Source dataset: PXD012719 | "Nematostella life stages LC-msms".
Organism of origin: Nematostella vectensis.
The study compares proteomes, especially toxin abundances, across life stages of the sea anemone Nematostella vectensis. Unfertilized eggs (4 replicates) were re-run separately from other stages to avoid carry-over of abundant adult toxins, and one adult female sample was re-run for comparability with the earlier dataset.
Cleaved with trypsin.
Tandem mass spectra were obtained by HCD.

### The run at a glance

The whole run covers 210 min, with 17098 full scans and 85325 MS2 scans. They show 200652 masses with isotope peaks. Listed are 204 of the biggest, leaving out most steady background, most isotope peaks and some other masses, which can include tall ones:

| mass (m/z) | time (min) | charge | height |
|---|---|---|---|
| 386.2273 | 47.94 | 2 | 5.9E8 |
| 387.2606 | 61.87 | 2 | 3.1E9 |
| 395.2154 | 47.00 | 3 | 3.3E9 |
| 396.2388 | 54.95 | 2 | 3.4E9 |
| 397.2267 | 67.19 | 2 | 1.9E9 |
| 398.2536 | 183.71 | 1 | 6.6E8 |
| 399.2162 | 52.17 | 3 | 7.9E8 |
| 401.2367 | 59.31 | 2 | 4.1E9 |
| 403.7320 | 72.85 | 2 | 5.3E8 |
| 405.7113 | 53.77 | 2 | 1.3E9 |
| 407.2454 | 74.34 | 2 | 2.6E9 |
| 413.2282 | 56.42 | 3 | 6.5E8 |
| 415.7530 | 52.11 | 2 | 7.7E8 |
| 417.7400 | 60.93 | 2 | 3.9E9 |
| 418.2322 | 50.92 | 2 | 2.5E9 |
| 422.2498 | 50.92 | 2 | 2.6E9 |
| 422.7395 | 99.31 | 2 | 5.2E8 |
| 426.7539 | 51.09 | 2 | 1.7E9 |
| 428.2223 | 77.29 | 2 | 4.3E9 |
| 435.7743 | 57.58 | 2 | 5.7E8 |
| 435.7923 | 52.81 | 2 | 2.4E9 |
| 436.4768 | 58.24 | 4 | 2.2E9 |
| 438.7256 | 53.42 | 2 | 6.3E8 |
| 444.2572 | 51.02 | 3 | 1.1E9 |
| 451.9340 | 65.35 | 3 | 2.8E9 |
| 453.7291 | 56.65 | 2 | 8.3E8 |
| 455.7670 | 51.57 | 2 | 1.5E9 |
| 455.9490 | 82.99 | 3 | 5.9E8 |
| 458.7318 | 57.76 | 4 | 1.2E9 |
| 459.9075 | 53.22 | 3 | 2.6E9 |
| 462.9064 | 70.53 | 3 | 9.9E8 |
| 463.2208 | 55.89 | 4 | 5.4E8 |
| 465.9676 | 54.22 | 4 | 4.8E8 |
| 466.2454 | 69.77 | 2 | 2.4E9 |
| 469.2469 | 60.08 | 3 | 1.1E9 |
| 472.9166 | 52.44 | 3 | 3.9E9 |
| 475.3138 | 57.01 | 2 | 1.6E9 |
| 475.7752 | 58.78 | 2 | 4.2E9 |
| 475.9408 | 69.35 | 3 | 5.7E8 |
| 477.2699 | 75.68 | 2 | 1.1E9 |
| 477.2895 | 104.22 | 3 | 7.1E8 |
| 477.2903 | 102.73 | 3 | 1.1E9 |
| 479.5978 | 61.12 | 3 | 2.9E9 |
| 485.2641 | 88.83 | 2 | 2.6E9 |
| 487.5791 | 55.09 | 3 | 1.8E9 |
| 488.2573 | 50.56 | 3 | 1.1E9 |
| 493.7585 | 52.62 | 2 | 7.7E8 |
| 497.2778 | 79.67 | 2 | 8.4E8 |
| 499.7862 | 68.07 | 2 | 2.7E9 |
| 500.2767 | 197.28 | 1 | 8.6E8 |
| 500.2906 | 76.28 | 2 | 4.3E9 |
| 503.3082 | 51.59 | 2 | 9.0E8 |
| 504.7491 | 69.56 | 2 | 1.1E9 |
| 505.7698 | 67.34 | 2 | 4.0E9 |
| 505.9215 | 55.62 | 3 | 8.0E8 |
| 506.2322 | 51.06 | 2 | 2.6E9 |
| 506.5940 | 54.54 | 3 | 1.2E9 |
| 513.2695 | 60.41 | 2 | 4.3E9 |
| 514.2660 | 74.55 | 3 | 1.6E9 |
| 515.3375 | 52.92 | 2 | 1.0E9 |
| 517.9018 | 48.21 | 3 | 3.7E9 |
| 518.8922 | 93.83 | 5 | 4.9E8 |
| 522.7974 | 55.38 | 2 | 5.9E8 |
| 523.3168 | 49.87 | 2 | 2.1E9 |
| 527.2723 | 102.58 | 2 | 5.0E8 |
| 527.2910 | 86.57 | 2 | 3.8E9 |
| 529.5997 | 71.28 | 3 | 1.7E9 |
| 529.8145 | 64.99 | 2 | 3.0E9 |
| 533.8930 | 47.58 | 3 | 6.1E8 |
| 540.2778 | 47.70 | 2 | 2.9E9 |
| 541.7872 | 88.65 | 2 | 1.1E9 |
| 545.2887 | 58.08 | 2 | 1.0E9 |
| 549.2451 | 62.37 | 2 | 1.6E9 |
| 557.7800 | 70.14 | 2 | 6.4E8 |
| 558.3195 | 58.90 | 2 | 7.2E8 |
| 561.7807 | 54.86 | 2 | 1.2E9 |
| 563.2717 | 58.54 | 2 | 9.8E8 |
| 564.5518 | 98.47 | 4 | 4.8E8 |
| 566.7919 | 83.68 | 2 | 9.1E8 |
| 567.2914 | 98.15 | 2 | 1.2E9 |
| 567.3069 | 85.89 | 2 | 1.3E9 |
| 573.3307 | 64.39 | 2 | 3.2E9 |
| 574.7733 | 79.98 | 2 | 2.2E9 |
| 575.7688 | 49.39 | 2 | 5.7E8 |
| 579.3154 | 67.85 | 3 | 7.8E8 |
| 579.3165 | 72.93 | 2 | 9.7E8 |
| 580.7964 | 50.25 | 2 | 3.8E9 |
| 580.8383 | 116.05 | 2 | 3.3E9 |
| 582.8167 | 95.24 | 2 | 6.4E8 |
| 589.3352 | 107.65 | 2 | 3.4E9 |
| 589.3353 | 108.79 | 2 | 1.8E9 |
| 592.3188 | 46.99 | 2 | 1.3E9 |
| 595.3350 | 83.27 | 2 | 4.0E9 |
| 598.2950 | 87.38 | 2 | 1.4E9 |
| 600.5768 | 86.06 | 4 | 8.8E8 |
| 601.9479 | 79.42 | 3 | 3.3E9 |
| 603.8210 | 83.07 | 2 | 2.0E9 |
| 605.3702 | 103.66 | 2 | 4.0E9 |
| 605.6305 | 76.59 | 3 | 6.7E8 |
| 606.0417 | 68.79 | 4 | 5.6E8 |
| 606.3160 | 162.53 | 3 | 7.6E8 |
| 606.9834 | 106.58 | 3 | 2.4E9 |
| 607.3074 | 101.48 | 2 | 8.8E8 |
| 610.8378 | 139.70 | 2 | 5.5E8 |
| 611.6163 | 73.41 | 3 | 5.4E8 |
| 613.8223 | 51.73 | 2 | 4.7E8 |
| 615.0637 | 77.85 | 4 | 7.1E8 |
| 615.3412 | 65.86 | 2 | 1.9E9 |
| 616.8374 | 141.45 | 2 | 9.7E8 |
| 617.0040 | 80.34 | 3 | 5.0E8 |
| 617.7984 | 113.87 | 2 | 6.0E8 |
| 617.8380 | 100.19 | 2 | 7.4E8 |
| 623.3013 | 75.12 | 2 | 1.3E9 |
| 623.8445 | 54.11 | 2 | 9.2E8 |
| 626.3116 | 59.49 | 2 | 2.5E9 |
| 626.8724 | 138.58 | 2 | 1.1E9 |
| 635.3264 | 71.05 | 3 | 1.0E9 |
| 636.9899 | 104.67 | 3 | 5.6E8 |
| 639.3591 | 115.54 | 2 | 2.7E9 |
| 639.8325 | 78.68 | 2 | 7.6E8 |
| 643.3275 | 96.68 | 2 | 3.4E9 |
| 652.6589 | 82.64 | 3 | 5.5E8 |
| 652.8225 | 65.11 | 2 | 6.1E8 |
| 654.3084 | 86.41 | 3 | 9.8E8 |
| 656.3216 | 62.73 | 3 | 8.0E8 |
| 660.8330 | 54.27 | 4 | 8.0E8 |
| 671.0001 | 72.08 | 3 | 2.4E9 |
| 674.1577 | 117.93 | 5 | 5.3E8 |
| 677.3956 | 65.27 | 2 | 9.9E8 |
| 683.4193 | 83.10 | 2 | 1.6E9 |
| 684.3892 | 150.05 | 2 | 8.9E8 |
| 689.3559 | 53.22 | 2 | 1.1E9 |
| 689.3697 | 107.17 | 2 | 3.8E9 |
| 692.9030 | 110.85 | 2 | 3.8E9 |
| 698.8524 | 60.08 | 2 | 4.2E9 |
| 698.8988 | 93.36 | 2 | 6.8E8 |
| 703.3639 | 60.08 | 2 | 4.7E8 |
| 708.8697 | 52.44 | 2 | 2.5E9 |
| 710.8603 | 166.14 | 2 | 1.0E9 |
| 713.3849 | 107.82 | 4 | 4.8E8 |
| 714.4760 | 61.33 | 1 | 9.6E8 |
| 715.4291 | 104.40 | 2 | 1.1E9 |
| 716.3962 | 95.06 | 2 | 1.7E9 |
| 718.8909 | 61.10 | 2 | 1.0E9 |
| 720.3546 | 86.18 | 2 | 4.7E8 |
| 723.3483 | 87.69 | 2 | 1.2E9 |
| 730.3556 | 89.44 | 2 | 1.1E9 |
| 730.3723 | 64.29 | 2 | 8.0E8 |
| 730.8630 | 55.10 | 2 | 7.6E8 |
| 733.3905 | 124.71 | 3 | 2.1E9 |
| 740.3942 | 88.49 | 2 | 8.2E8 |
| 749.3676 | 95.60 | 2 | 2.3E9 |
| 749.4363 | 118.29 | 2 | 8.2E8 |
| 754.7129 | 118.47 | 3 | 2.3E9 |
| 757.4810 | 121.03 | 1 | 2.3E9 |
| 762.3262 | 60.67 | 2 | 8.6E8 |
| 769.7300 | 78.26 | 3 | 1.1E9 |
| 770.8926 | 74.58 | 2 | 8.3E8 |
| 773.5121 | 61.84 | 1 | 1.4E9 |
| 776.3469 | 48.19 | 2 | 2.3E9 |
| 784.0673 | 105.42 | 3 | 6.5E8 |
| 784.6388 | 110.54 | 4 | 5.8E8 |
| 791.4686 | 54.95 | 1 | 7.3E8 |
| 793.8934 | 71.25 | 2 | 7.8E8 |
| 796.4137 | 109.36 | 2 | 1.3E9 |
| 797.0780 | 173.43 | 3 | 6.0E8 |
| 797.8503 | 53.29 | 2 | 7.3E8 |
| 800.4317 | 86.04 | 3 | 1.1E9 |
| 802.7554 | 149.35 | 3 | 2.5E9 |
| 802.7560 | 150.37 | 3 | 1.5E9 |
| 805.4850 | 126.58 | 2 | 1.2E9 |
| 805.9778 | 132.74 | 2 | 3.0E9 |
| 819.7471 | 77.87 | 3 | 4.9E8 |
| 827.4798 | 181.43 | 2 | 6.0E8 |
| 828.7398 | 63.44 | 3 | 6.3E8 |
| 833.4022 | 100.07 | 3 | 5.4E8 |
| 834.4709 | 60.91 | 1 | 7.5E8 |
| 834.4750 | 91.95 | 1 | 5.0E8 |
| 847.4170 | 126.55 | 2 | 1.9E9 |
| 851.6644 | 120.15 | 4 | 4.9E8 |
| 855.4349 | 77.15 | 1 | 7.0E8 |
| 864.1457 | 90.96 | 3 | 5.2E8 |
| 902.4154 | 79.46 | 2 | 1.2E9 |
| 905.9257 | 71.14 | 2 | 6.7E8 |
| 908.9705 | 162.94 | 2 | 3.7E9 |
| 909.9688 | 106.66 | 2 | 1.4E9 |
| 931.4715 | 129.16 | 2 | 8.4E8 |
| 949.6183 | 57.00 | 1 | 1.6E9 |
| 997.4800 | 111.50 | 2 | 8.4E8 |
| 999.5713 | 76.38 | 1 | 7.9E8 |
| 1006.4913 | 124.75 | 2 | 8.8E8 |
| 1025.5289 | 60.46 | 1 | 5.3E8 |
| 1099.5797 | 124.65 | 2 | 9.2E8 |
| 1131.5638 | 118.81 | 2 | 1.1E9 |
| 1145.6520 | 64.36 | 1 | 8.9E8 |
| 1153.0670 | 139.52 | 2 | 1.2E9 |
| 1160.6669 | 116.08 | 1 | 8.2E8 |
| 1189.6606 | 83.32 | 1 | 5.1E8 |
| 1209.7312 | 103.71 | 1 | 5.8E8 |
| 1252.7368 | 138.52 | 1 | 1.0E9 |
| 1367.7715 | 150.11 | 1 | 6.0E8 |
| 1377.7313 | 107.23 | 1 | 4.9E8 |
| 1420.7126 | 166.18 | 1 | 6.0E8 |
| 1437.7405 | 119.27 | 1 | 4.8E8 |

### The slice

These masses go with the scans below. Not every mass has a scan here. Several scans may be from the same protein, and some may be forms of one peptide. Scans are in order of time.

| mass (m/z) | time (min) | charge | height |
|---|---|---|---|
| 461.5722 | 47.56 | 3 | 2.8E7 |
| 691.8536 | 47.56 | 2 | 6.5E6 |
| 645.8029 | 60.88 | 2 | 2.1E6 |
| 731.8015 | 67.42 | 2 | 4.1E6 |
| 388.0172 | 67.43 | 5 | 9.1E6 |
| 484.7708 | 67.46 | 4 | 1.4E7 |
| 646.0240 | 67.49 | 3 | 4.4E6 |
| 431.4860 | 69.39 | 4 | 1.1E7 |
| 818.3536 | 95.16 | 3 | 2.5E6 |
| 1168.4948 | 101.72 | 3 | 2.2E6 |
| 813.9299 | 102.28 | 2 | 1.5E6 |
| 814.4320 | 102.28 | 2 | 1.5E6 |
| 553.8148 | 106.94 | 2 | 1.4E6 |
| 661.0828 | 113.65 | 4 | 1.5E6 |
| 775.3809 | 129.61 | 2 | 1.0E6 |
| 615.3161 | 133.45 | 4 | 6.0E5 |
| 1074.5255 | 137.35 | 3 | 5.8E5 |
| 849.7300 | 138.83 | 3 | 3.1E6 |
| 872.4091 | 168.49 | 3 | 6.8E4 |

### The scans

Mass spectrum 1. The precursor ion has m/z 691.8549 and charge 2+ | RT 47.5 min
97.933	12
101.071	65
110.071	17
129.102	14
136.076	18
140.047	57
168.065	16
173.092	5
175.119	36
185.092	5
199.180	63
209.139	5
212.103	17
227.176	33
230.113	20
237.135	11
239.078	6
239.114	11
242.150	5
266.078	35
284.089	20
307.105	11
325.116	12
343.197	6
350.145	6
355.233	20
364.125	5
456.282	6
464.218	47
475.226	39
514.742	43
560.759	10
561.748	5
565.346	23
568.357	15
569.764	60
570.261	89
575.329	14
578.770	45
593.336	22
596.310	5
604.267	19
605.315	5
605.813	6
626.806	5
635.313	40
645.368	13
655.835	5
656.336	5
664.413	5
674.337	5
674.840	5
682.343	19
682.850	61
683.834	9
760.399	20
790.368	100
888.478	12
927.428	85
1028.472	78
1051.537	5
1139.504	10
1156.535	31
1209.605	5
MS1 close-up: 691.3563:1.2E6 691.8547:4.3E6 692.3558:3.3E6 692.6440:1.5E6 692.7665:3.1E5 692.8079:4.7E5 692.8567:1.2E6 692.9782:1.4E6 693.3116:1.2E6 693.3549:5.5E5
Interpreted peaks: 175.119 = y1, 475.226 = y4, 604.267 = y5, 790.368 = y7, 927.428 = y8, 464.218 = y8²⁺, 1028.472 = y9, 514.742 = y9²⁺, 1156.535 = y10, 578.770 = y10²⁺, 635.313 = y11²⁺, 227.176 = b2, 355.233 = b3, 456.282 = b4, 593.336 = b5, 1139.504 = y10-NH3, 569.764 = y10-H2O²⁺, 570.261 = y10-NH3²⁺, 626.806 = y11-NH3²⁺, 575.329 = b5-H2O, 199.180 = a2, 565.346 = a5, 682.850 = precursor-H2O²⁺, 209.139 = int. HV-CO, 212.103 = int. QT-H2O, 230.113 = int. QT, 237.135 = int. HV, 239.114 = int. TH, 242.150 = int. LQ, 343.197 = int. LQT, 101.071 = immonium Q, 110.071 = immonium H
First choice: LLQTHVSEGNER
Certainty: very high
From: alanine transaminase (NEMVEDRAFT_v1g236165, A7T0S1)

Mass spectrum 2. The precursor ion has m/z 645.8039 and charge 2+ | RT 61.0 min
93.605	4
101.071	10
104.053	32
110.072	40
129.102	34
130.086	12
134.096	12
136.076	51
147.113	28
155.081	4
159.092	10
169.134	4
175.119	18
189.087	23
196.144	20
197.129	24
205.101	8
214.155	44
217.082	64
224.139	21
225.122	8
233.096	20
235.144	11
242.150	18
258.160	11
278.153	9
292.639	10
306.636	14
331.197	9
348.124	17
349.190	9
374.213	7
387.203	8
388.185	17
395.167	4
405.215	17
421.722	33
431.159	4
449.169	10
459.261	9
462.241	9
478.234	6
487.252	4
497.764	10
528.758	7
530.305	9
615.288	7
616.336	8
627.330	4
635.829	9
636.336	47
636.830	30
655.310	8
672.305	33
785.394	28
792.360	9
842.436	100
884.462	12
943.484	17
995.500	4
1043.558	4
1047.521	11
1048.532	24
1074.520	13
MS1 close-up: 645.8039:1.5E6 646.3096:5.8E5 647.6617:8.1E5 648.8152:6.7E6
Interpreted peaks: 175.119 = y1, 374.213 = y3, 616.336 = y5, 842.436 = y7, 421.722 = y7²⁺, 943.484 = y8, 1074.520 = y9, 217.082 = b2, 348.124 = b3, 449.169 = b4, 528.758 = y9-H2O²⁺, 431.159 = b4-H2O, 189.087 = a2, 101.071 = immonium Q, 104.053 = immonium M
First choice: SEMTPEELAQR
Certainty: very high
From: Small nuclear ribonucleoprotein Sm D2 (NEMVEDRAFT_v1g247177, A7SSP8)
Further peaks fit a co-eluting peptide: QLYVLGHEAMK [z=2] - 147.113 = y1, 242.150 = b2, 278.153 = y2, 349.190 = y3, 405.215 = b3, 478.234 = y4, 615.288 = y5, 785.394 = y7, 884.462 = y8, 1047.521 = y9

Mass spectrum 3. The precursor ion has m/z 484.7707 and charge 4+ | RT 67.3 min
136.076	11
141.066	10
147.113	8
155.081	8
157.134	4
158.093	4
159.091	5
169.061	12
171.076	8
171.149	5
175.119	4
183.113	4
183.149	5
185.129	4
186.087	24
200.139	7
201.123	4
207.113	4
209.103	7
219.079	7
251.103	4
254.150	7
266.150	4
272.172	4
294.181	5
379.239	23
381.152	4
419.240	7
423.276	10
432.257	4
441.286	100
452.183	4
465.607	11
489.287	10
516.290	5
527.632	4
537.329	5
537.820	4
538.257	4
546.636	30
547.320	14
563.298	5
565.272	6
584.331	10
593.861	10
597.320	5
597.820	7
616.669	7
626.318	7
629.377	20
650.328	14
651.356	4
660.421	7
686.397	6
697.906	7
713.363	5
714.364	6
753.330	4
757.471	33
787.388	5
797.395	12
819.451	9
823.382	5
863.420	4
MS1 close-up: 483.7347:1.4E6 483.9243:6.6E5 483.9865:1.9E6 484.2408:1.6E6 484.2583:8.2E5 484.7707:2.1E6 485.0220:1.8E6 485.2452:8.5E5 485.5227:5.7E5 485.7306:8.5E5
Interpreted peaks: 175.119 = y1, 272.172 = y2, 419.240 = y3, 660.421 = y5, 757.471 = y6, 379.239 = y6²⁺, 593.861 = y10²⁺, 629.377 = y11²⁺, 697.906 = y12²⁺, 465.607 = y12³⁺, 489.287 = y13³⁺, 527.632 = y14³⁺, 819.451 = y15²⁺, 546.636 = y15³⁺, 584.331 = y16³⁺, 186.087 = b2, 169.061 = b2-NH3, 158.093 = a2, 381.152 = int. GDAH
First choice: ANIGDAHALGMKPLKFPR
Certainty: very high
From: alanine transaminase (NEMVEDRAFT_v1g236165, A7T0S1)

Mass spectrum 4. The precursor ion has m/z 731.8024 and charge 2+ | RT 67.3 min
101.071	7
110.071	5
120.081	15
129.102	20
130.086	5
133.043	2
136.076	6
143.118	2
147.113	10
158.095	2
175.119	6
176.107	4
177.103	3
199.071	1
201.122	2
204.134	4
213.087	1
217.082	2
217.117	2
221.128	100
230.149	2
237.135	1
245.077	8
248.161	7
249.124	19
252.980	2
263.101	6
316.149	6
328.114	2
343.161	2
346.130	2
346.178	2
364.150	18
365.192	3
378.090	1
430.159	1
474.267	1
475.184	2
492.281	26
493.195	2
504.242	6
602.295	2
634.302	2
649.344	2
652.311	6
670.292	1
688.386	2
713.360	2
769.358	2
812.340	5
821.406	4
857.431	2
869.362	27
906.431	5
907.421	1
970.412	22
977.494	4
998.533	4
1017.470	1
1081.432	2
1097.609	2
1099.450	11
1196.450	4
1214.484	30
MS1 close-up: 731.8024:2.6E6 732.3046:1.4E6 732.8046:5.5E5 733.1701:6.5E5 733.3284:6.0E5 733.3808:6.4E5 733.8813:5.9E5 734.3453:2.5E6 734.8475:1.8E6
Interpreted peaks: 147.113 = y1, 248.161 = y2, 492.281 = y4, 652.311 = y5, 812.340 = y6, 869.362 = y7, 970.412 = y8, 1099.450 = y9, 1214.484 = y10, 249.124 = b2, 364.150 = b3, 493.195 = b4, 129.102 = y1-H2O, 130.086 = y1-NH3, 230.149 = y2-H2O, 474.267 = y4-H2O, 634.302 = y5-H2O, 1081.432 = y9-H2O, 475.184 = b4-H2O, 221.128 = a2, 217.082 = int. DE-CO, 245.077 = int. DE, 263.101 = int. FD, 346.178 = int. PFT, 378.090 = int. GC[Carbamidomethyl]C[Carbamidomethyl], 120.081 = immonium F, 133.043 = immonium C(cam)
First choice: TFDETGC[Carbamidomethyl]C[Carbamidomethyl]PFTK
Certainty: very high
From: Uncharacterized protein (NEMVEDRAFT_v1g243369, A7S7F4)

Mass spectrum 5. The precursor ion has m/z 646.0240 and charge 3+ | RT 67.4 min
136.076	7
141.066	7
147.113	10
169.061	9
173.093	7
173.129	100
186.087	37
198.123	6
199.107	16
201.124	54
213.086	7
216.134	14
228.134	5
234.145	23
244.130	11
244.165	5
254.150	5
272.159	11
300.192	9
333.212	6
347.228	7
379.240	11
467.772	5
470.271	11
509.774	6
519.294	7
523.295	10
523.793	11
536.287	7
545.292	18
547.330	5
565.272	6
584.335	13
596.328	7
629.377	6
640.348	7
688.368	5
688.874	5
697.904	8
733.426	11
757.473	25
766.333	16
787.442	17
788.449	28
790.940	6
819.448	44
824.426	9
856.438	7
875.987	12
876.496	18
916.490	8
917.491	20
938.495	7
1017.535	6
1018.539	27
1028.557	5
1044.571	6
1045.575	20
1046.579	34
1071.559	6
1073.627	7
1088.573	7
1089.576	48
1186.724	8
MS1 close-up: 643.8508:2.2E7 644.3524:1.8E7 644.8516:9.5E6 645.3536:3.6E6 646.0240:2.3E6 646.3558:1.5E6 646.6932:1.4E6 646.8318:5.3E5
Same neutral mass as scan 3, in a different charge state and at about the same time. The peaks in common include that scan's b2, y6, y6²⁺, y11²⁺, y12²⁺ and y15²⁺.
Interpreted peaks: 547.330 = y4, 757.473 = y6, 379.240 = y6²⁺, 1073.627 = y9, 1186.724 = y10, 629.377 = y11²⁺, 697.904 = y12²⁺, 733.426 = y13²⁺, 790.940 = y14²⁺, 819.448 = y15²⁺, 875.987 = y16²⁺, 186.087 = b2, 169.061 = b2-NH3, 824.426 = b16-NH3²⁺, 640.348 = precursor-NH3³⁺, 876.496 = y16²⁺ isotope
First choice: ANIGDAHALGMKPLKFPR
Certainty: very high
From: alanine transaminase (NEMVEDRAFT_v1g236165, A7T0S1)

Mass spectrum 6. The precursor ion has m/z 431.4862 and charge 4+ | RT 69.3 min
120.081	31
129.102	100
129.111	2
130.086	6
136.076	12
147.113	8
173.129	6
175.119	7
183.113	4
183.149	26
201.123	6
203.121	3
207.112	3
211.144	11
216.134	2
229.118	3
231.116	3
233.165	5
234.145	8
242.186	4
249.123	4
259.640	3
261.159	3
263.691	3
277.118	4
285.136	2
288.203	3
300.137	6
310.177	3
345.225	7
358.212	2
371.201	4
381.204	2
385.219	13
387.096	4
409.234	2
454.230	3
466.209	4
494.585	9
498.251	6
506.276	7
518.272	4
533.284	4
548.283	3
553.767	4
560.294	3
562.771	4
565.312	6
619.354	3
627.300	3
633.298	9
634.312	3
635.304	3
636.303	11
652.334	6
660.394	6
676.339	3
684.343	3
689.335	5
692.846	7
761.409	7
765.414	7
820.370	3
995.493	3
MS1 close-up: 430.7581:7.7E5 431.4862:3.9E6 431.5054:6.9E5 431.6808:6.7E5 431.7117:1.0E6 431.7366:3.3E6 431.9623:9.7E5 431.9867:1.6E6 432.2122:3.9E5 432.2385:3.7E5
Interpreted peaks: 147.113 = y1, 234.145 = y2, 371.201 = y3, 518.272 = y4, 259.640 = y4²⁺, 633.298 = y5, 381.204 = y6²⁺, 995.493 = y8, 498.251 = y8²⁺, 562.771 = y9²⁺, 636.303 = y10²⁺, 692.846 = y11²⁺, 494.585 = y12³⁺, 242.186 = b2, 129.102 = y1-H2O, 130.086 = y1-NH3, 216.134 = y2-H2O, 553.767 = y9-H2O²⁺, 627.300 = y10-H2O²⁺, 358.212 = int. PLF, 120.081 = immonium F
First choice: LKPLFESFKDFHSK
Certainty: very high
From: alanine transaminase (NEMVEDRAFT_v1g236165, A7T0S1)
Further peaks fit a co-eluting peptide: RLDYQVEMETFHR [z=4] - 175.119 = y1, 385.219 = b3, 548.283 = b4, 560.294 = y4, 676.339 = b5, 689.335 = y5

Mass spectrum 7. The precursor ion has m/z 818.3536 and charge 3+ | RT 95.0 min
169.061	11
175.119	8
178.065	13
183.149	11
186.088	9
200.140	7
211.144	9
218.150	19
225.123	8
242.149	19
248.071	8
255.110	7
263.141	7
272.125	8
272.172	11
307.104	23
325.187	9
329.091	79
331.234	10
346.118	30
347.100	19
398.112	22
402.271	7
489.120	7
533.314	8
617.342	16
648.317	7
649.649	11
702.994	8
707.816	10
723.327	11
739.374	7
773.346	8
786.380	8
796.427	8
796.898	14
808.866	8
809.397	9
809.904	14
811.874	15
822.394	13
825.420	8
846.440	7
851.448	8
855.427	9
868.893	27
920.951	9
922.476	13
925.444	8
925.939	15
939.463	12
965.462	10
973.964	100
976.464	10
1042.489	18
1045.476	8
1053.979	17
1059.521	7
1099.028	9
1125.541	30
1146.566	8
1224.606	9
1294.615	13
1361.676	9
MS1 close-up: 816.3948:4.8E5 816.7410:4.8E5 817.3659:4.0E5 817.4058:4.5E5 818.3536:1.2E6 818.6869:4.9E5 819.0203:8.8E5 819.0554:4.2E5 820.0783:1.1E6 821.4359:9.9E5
Interpreted peaks: 218.150 = y2, 331.234 = y3, 402.271 = y4, 533.314 = y5, 825.420 = y7, 939.463 = y8, 1125.541 = y9, 1224.606 = y10, 1361.676 = y11, 811.874 = y13²⁺, 868.893 = y14²⁺, 925.444 = y15²⁺, 973.964 = y16²⁺, 1053.979 = y17²⁺, 702.994 = y17³⁺, 347.100 = b3, 200.140 = y2-H2O, 965.462 = y16-NH3²⁺, 1045.476 = y17-NH3²⁺, 169.061 = b2-H2O, 329.091 = b3-H2O, 489.120 = b4-H2O, 183.149 = int. PL-CO, 211.144 = int. PL, 325.187 = int. PLN, 723.327 = int. PLNC[Carbamidomethyl]TH, 925.939 = y15²⁺ isotope
First choice: EGC[Carbamidomethyl]C[Carbamidomethyl]PLNC[Carbamidomethyl]THVWNYEMALAK
Certainty: very high
From: PB1 domain-containing protein (NEMVEDRAFT_v1g243127, A7S631)

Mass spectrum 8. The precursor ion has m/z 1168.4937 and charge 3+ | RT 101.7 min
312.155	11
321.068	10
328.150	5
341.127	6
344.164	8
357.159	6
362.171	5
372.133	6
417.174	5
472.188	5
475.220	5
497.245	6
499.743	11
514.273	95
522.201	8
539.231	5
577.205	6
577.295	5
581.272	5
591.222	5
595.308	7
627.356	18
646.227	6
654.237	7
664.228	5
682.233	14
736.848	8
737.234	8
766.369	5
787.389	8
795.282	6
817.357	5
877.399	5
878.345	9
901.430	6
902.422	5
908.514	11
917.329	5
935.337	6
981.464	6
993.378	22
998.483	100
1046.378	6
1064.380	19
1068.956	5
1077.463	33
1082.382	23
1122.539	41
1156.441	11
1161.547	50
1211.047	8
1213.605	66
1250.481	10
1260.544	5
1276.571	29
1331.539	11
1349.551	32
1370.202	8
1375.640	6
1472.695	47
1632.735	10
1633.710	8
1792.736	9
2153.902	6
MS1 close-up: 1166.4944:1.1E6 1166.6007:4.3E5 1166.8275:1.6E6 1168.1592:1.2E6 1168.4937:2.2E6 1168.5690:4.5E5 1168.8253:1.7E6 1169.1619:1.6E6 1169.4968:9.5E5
Interpreted peaks: 514.273 = y4, 627.356 = y5, 787.389 = y6, 901.430 = y7, 998.483 = y8, 499.743 = y8²⁺, 1161.547 = y9, 581.272 = y9²⁺, 1276.571 = y10, 1375.640 = y11, 1472.695 = y12, 736.848 = y12²⁺, 1632.735 = y13, 1792.736 = y14, 2153.902 = y17, 1077.463 = y17²⁺, 1211.047 = y20²⁺, 1082.382 = b9, 1250.481 = b11, 1349.551 = b12, 497.245 = y4-NH3, 981.464 = y8-NH3, 1068.956 = y17-NH3²⁺, 417.174 = b4-H2O, 577.205 = b5-H2O, 737.234 = b6-H2O, 935.337 = b8-H2O, 1064.380 = b9-H2O, 1331.539 = b12-H2O, 312.155 = int. PVD, 321.068 = int. C[Carbamidomethyl]C[Carbamidomethyl], 328.150 = int. PTE, 357.159 = int. C[Carbamidomethyl]PV, 362.171 = int. PTY, 372.133 = int. PNC[Carbamidomethyl], 472.188 = int. C[Carbamidomethyl]PVD, 475.220 = int. PVDY, 522.201 = int. PTYC[Carbamidomethyl], 595.308 = int. PTEPAV, 682.233 = int. PTYC[Carbamidomethyl]C[Carbamidomethyl]
First choice: EGTFC[Carbamidomethyl]C[Carbamidomethyl]PTEPAVPTYC[Carbamidomethyl]C[Carbamidomethyl]PVDYPNC[Carbamidomethyl]LPNQR at M+1
Certainty: very high
From: Uncharacterized protein (NEMVEDRAFT_v1g243369, A7S7F4)

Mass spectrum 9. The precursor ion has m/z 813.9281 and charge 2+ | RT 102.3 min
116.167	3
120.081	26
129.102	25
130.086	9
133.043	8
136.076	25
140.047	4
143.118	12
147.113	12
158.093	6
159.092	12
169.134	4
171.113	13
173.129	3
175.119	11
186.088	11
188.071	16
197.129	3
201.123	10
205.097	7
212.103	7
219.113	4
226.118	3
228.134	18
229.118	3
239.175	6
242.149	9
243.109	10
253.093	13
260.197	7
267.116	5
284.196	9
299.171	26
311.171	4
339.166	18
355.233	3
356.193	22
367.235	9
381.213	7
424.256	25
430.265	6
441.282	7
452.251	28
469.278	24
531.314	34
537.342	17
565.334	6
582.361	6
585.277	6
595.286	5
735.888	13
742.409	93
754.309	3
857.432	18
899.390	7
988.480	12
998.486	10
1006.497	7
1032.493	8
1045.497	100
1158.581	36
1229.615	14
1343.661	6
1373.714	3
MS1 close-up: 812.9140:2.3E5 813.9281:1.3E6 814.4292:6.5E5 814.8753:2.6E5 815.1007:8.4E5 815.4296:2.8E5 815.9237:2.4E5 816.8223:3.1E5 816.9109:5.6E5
Interpreted peaks: 147.113 = y1, 260.197 = y2, 531.314 = y5, 742.409 = y7, 857.432 = y8, 988.480 = y9, 1045.497 = y10, 1158.581 = y11, 1229.615 = y12, 1343.661 = y13, 171.113 = b2, 284.196 = b3, 469.278 = b5, 582.361 = b6, 129.102 = y1-H2O, 130.086 = y1-NH3, 381.213 = b4-NH3, 452.251 = b5-NH3, 565.334 = b6-NH3, 143.118 = a2, 441.282 = a5, 158.093 = int. NA-CO, 173.129 = int. SI-CO, 186.088 = int. NA, 201.123 = int. SI, 212.103 = int. PN, 228.134 = int. LN, 242.149 = int. AIG, 299.171 = int. LNA, 356.193 = int. NAIG
First choice: GLLNAIGMDPNPSSIK
Certainty: very high
From: Diphosphomevalonate decarboxylase (NEMVEDRAFT_v1g118942, A7SHV3)

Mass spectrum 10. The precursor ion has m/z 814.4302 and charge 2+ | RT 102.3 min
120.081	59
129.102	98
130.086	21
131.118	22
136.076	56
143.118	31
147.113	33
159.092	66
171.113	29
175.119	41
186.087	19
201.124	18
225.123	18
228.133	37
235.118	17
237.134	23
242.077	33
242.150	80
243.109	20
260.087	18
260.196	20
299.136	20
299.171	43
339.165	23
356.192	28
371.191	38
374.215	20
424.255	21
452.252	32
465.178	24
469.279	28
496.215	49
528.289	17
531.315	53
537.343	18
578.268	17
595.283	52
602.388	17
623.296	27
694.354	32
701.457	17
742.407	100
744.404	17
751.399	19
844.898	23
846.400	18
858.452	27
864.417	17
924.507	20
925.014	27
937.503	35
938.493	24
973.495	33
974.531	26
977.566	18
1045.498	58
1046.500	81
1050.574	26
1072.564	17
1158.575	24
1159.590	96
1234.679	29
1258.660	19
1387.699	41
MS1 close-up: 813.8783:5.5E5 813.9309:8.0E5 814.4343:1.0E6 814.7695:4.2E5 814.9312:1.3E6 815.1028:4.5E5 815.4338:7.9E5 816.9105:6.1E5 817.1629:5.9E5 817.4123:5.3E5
Interpreted peaks: 147.113 = y1, 260.196 = y2, 531.315 = y5, 742.407 = y7, 1045.498 = y10, 1158.575 = y11, 171.113 = b2, 469.279 = b5, 129.102 = y1-H2O, 130.086 = y1-NH3, 452.252 = b5-NH3, 143.118 = a2, 242.150 = int. AIG, 299.136 = int. NPS, 299.171 = int. LNA, 356.192 = int. NAIG, 1046.500 = y10 isotope
First choice: GLLNAIGMDPNPSSIK at M+1
Certainty: high
From: Diphosphomevalonate decarboxylase (NEMVEDRAFT_v1g118942, A7SHV3)

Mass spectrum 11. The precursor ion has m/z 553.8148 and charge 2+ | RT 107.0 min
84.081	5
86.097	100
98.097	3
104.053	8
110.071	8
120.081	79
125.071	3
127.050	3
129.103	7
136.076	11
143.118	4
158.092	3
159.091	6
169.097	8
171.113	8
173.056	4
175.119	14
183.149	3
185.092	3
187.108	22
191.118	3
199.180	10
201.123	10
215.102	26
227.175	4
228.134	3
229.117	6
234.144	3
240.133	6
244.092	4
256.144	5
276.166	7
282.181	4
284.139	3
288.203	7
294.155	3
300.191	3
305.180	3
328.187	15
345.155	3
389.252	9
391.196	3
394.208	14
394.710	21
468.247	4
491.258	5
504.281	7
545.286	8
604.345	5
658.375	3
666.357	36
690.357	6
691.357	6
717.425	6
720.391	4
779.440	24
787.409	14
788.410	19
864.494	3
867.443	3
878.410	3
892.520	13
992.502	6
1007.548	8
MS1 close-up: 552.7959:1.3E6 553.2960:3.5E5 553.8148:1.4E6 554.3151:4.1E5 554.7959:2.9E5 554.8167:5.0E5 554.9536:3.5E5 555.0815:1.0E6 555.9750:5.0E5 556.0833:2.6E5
Interpreted peaks: 175.119 = y1, 276.166 = y2, 389.252 = y3, 666.357 = y5, 779.440 = y6, 892.520 = y7, 1007.548 = y8, 504.281 = y8²⁺, 215.102 = b2, 328.187 = b3, 158.092 = y1-NH3, 187.108 = a2, 300.191 = a3, 199.180 = int. LL-CO, 201.123 = int. DL-CO, 227.175 = int. LL, 228.134 = int. LN, 229.117 = int. DL, 391.196 = int. LNY, 86.097 = immonium L/I, 136.076 = immonium Y
First choice: VDLLNYITR
Certainty: very high
From: Cystathionine beta-synthase (NEMVEDRAFT_v1g204029, A7RYI9)

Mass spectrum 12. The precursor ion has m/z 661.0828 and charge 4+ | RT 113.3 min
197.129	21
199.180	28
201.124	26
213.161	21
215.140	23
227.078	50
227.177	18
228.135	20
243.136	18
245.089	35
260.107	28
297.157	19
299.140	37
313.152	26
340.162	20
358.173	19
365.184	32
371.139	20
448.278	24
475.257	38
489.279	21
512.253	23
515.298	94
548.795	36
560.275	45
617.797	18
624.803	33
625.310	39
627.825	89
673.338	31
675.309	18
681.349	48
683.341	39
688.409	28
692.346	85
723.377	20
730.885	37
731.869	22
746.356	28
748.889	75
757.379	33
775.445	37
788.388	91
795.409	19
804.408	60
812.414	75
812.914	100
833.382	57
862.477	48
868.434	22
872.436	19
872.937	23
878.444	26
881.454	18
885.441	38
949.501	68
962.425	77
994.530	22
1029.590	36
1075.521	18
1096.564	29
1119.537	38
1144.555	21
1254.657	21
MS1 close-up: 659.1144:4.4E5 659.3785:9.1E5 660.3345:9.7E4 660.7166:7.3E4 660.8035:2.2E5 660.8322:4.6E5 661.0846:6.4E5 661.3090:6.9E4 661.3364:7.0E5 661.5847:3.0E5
Interpreted peaks: 489.279 = y4, 788.388 = y7, 1119.537 = y10, 560.275 = y10²⁺, 617.797 = y11²⁺, 675.309 = y12²⁺, 872.436 = y16²⁺, 228.135 = b2, 673.338 = y6-H2O, 881.454 = b8-NH3, 872.937 = y16²⁺ isotope
First choice: QVLALC[Carbamidomethyl]VNPALLDDPSFPSDAKDR
Certainty: high
From: alanine transaminase (NEMVEDRAFT_v1g236165, A7T0S1)

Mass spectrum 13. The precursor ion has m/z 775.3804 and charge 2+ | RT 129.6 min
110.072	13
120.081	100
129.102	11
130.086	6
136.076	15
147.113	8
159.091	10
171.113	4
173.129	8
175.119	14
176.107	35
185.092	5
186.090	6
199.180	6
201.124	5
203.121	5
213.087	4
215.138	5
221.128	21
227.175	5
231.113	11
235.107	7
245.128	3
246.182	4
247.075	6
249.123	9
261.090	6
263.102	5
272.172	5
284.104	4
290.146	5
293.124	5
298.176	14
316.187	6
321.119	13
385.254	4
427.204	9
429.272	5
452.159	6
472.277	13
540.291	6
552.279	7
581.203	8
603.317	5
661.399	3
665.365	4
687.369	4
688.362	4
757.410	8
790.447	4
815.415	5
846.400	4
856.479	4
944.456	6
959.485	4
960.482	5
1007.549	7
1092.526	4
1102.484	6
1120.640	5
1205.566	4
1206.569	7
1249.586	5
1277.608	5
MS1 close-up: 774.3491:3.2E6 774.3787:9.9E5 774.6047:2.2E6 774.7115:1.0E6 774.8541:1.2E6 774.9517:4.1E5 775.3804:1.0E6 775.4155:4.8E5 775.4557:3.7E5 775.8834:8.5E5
Interpreted peaks: 147.113 = y1, 246.182 = y2, 472.277 = y4, 757.410 = y7, 856.479 = y8, 321.119 = b3, 452.159 = b4, 581.203 = b5, 129.102 = y1-H2O, 130.086 = y1-NH3, 293.124 = a3, 136.076 = immonium Y
First choice: [Carbamyl]-GGYMEIVGLDPEVK
Certainty: high
From: alanine transaminase (NEMVEDRAFT_v1g236165, A7T0S1)

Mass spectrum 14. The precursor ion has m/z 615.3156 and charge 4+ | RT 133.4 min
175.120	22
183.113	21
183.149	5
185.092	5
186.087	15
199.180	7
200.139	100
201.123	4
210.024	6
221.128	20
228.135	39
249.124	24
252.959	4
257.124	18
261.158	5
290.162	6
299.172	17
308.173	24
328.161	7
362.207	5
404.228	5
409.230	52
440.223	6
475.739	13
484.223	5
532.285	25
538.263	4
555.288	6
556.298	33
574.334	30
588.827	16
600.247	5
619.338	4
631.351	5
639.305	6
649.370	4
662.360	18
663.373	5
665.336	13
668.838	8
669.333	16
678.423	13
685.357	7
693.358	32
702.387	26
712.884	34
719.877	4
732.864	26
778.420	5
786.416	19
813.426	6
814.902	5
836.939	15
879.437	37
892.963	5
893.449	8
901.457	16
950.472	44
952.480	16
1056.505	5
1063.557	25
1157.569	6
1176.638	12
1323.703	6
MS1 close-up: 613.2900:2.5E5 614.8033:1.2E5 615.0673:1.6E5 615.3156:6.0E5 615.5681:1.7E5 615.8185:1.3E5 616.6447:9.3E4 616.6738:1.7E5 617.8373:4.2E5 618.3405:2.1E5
Interpreted peaks: 175.120 = y1, 409.230 = y3, 556.298 = y4, 693.358 = y5, 879.437 = y6, 440.223 = y6²⁺, 950.472 = y7, 475.739 = y7²⁺, 1063.557 = y8, 532.285 = y8²⁺, 1176.638 = y9, 588.827 = y9²⁺, 1323.703 = y10, 662.360 = y10²⁺, 712.884 = y11²⁺, 786.416 = y12²⁺, 836.939 = y13²⁺, 901.457 = y14²⁺, 228.135 = b2, 299.172 = b3, 555.288 = b6, 538.263 = b6-NH3, 639.305 = b7-NH3, 200.139 = a2, 186.087 = int. AN, 221.128 = int. TF-CO, 249.124 = int. TF, 257.124 = int. AAN, 261.158 = int. FL, 328.161 = int. AANA, 362.207 = int. TFL
First choice: NIAANATETFTFLLAWHFPHR at M+1
Certainty: high
From: PB1 domain-containing protein (NEMVEDRAFT_v1g243127, A7S631)

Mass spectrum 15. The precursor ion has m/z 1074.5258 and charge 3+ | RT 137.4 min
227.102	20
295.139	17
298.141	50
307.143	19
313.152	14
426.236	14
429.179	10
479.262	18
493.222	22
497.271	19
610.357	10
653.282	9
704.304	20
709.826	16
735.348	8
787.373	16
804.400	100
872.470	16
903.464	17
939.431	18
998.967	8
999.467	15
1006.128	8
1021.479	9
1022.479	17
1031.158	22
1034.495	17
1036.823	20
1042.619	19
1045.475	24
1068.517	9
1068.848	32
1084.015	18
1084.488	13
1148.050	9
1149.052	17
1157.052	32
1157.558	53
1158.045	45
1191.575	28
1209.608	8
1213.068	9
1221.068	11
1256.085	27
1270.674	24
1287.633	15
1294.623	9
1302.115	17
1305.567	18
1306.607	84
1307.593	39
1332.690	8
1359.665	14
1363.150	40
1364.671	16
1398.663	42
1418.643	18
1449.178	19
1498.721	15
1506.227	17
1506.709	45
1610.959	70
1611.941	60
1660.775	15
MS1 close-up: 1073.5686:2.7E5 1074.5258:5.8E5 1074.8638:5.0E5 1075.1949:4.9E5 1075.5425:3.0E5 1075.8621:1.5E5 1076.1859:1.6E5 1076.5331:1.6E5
Interpreted peaks: 479.262 = y4, 804.400 = y8, 903.464 = y9, 1332.690 = y13, 1045.475 = b9, 1305.567 = b11, 653.282 = b11²⁺, 1418.643 = b12, 709.826 = b12²⁺, 1660.775 = b14, 787.373 = y8-NH3, 1021.479 = b18-H2O²⁺, 1363.150 = b25-H2O²⁺, 1068.517 = precursor-H2O³⁺, 1068.848 = precursor-NH3³⁺
First choice: GLH[Carbamidomethyl]PDSFYAMELLEQTGLC[Carbamidomethyl]VVPGNGFGQK
Certainty: very low
From: alanine transaminase (NEMVEDRAFT_v1g236165, A7T0S1), if the peptide is right

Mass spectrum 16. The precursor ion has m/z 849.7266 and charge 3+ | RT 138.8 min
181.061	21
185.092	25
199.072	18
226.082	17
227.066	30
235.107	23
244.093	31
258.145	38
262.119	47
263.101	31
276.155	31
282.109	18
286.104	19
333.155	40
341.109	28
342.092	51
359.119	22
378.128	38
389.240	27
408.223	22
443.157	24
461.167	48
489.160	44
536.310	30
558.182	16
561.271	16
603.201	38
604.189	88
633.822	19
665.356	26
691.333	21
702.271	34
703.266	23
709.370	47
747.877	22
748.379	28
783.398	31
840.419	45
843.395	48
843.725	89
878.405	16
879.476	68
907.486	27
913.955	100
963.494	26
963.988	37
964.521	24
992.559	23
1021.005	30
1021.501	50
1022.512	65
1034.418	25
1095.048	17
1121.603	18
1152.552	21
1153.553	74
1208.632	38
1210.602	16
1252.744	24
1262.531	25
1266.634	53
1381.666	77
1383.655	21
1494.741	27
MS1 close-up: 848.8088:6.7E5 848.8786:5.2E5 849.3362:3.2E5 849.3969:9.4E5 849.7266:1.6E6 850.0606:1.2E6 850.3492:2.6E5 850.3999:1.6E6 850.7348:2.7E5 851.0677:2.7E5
Interpreted peaks: 276.155 = y2, 389.240 = y3, 536.310 = y4, 665.356 = y5, 907.486 = y7, 1022.512 = y8, 1153.553 = y9, 1266.634 = y10, 633.822 = y10²⁺, 1381.666 = y11, 691.333 = y11²⁺, 1494.741 = y12, 747.877 = y12²⁺, 783.398 = y13²⁺, 840.419 = y14²⁺, 913.955 = y15²⁺, 963.494 = y16²⁺, 1021.005 = y17²⁺, 244.093 = b2, 359.119 = b3, 258.145 = y2-H2O, 226.082 = b2-H2O, 227.066 = b2-NH3, 341.109 = b3-H2O, 342.092 = b3-NH3, 489.160 = b4-NH3, 603.201 = b5-H2O, 604.189 = b5-NH3, 702.271 = b6-H2O, 703.266 = b6-NH3, 1034.418 = b9-H2O, 1262.531 = b11-H2O, 843.395 = precursor-H2O³⁺, 843.725 = precursor-NH3³⁺, 235.107 = int. DF-CO, 262.119 = int. FN, 263.101 = int. DF, 333.155 = int. FNA, 378.128 = int. DDF, 748.379 = y12²⁺ isotope, 963.988 = y16²⁺ isotope, 1021.501 = y17²⁺ isotope
First choice: QDDFDVFNALDLMDNKEFLEK at M+1
Certainty: high
From: Glycylpeptide N-tetradecanoyltransferase (NEMVEDRAFT_v1g172911, A7SPM6)

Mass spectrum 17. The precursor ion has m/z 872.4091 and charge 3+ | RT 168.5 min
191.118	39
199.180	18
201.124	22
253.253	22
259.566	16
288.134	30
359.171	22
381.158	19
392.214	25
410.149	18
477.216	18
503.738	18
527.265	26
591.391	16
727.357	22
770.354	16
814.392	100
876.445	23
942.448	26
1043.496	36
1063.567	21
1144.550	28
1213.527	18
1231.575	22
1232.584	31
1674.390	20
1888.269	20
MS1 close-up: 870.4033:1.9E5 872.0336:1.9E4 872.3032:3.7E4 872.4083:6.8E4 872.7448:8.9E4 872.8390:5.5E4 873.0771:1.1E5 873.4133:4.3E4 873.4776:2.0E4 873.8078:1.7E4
Interpreted peaks: no ion series assigned
First choice: no confident match

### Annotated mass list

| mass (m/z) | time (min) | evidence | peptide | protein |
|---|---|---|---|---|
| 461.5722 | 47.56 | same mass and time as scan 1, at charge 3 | LLQTHVSEGNER | alanine transaminase (A7T0S1) |
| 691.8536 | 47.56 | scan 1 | LLQTHVSEGNER | alanine transaminase (A7T0S1) |
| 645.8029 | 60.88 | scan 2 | SEMTPEELAQR | Small nuclear ribonucleoprotein Sm D2 (A7SSP8) |
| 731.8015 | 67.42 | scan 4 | TFDETGC[Carbamidomethyl]C[Carbamidomethyl]PFTK | Uncharacterized protein (A7S7F4) |
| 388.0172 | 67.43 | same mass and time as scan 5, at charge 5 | ANIGDAHALGMKPLKFPR | alanine transaminase (A7T0S1) |
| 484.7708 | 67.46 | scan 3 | ANIGDAHALGMKPLKFPR | alanine transaminase (A7T0S1) |
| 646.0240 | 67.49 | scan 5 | ANIGDAHALGMKPLKFPR | alanine transaminase (A7T0S1) |
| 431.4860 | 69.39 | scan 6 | LKPLFESFKDFHSK | alanine transaminase (A7T0S1) |
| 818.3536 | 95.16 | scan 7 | EGC[Carbamidomethyl]C[Carbamidomethyl]PLNC[Carbamidomethyl]THVWNYEMALAK | PB1 domain-containing protein (A7S631) |
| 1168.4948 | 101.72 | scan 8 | EGTFC[Carbamidomethyl]C[Carbamidomethyl]PTEPAVPTYC[Carbamidomethyl]C[Carbamidomethyl]PVDYPNC[Carbamidomethyl]LPNQR at M+1 | Uncharacterized protein (A7S7F4) |
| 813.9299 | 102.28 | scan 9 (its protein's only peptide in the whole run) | GLLNAIGMDPNPSSIK | Diphosphomevalonate decarboxylase (A7SHV3) (rests on one peptide) |
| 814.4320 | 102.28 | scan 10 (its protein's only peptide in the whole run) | GLLNAIGMDPNPSSIK at M+1 | Diphosphomevalonate decarboxylase (A7SHV3) (rests on one peptide) |
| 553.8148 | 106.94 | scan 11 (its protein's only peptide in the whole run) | VDLLNYITR | Cystathionine beta-synthase (A7RYI9) (rests on one peptide) |
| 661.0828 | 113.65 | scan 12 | QVLALC[Carbamidomethyl]VNPALLDDPSFPSDAKDR | alanine transaminase (A7T0S1) |
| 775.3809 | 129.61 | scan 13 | [Carbamyl]-GGYMEIVGLDPEVK | alanine transaminase (A7T0S1) |
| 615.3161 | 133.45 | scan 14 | NIAANATETFTFLLAWHFPHR at M+1 | PB1 domain-containing protein (A7S631) |
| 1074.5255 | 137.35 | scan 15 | GLH[Carbamidomethyl]PDSFYAMELLEQTGLC[Carbamidomethyl]VVPGNGFGQK (only a guess) | alanine transaminase (A7T0S1), if the peptide is right |
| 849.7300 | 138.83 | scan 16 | QDDFDVFNALDLMDNKEFLEK at M+1 | Glycylpeptide N-tetradecanoyltransferase (A7SPM6) |
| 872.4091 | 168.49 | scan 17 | unknown | - |

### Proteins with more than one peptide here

- Scans 1, 3, 5, 6, 12 and 13: 5 peptides of alanine transaminase (NEMVEDRAFT_v1g236165, A7T0S1). These scans cover residues 65-106, 168-179, 323-336 and 476-489 of its 496 residues. Scan 15 may belong here too.
- Scans 4 and 8: 2 peptides of Uncharacterized protein (NEMVEDRAFT_v1g243369, A7S7F4). These scans cover residues 261-272 and 284-312 of its 329 residues.
- Scans 7 and 14: 2 peptides of PB1 domain-containing protein (NEMVEDRAFT_v1g243127, A7S631). These scans cover residues 440-460 and 559-578 of its 1090 residues.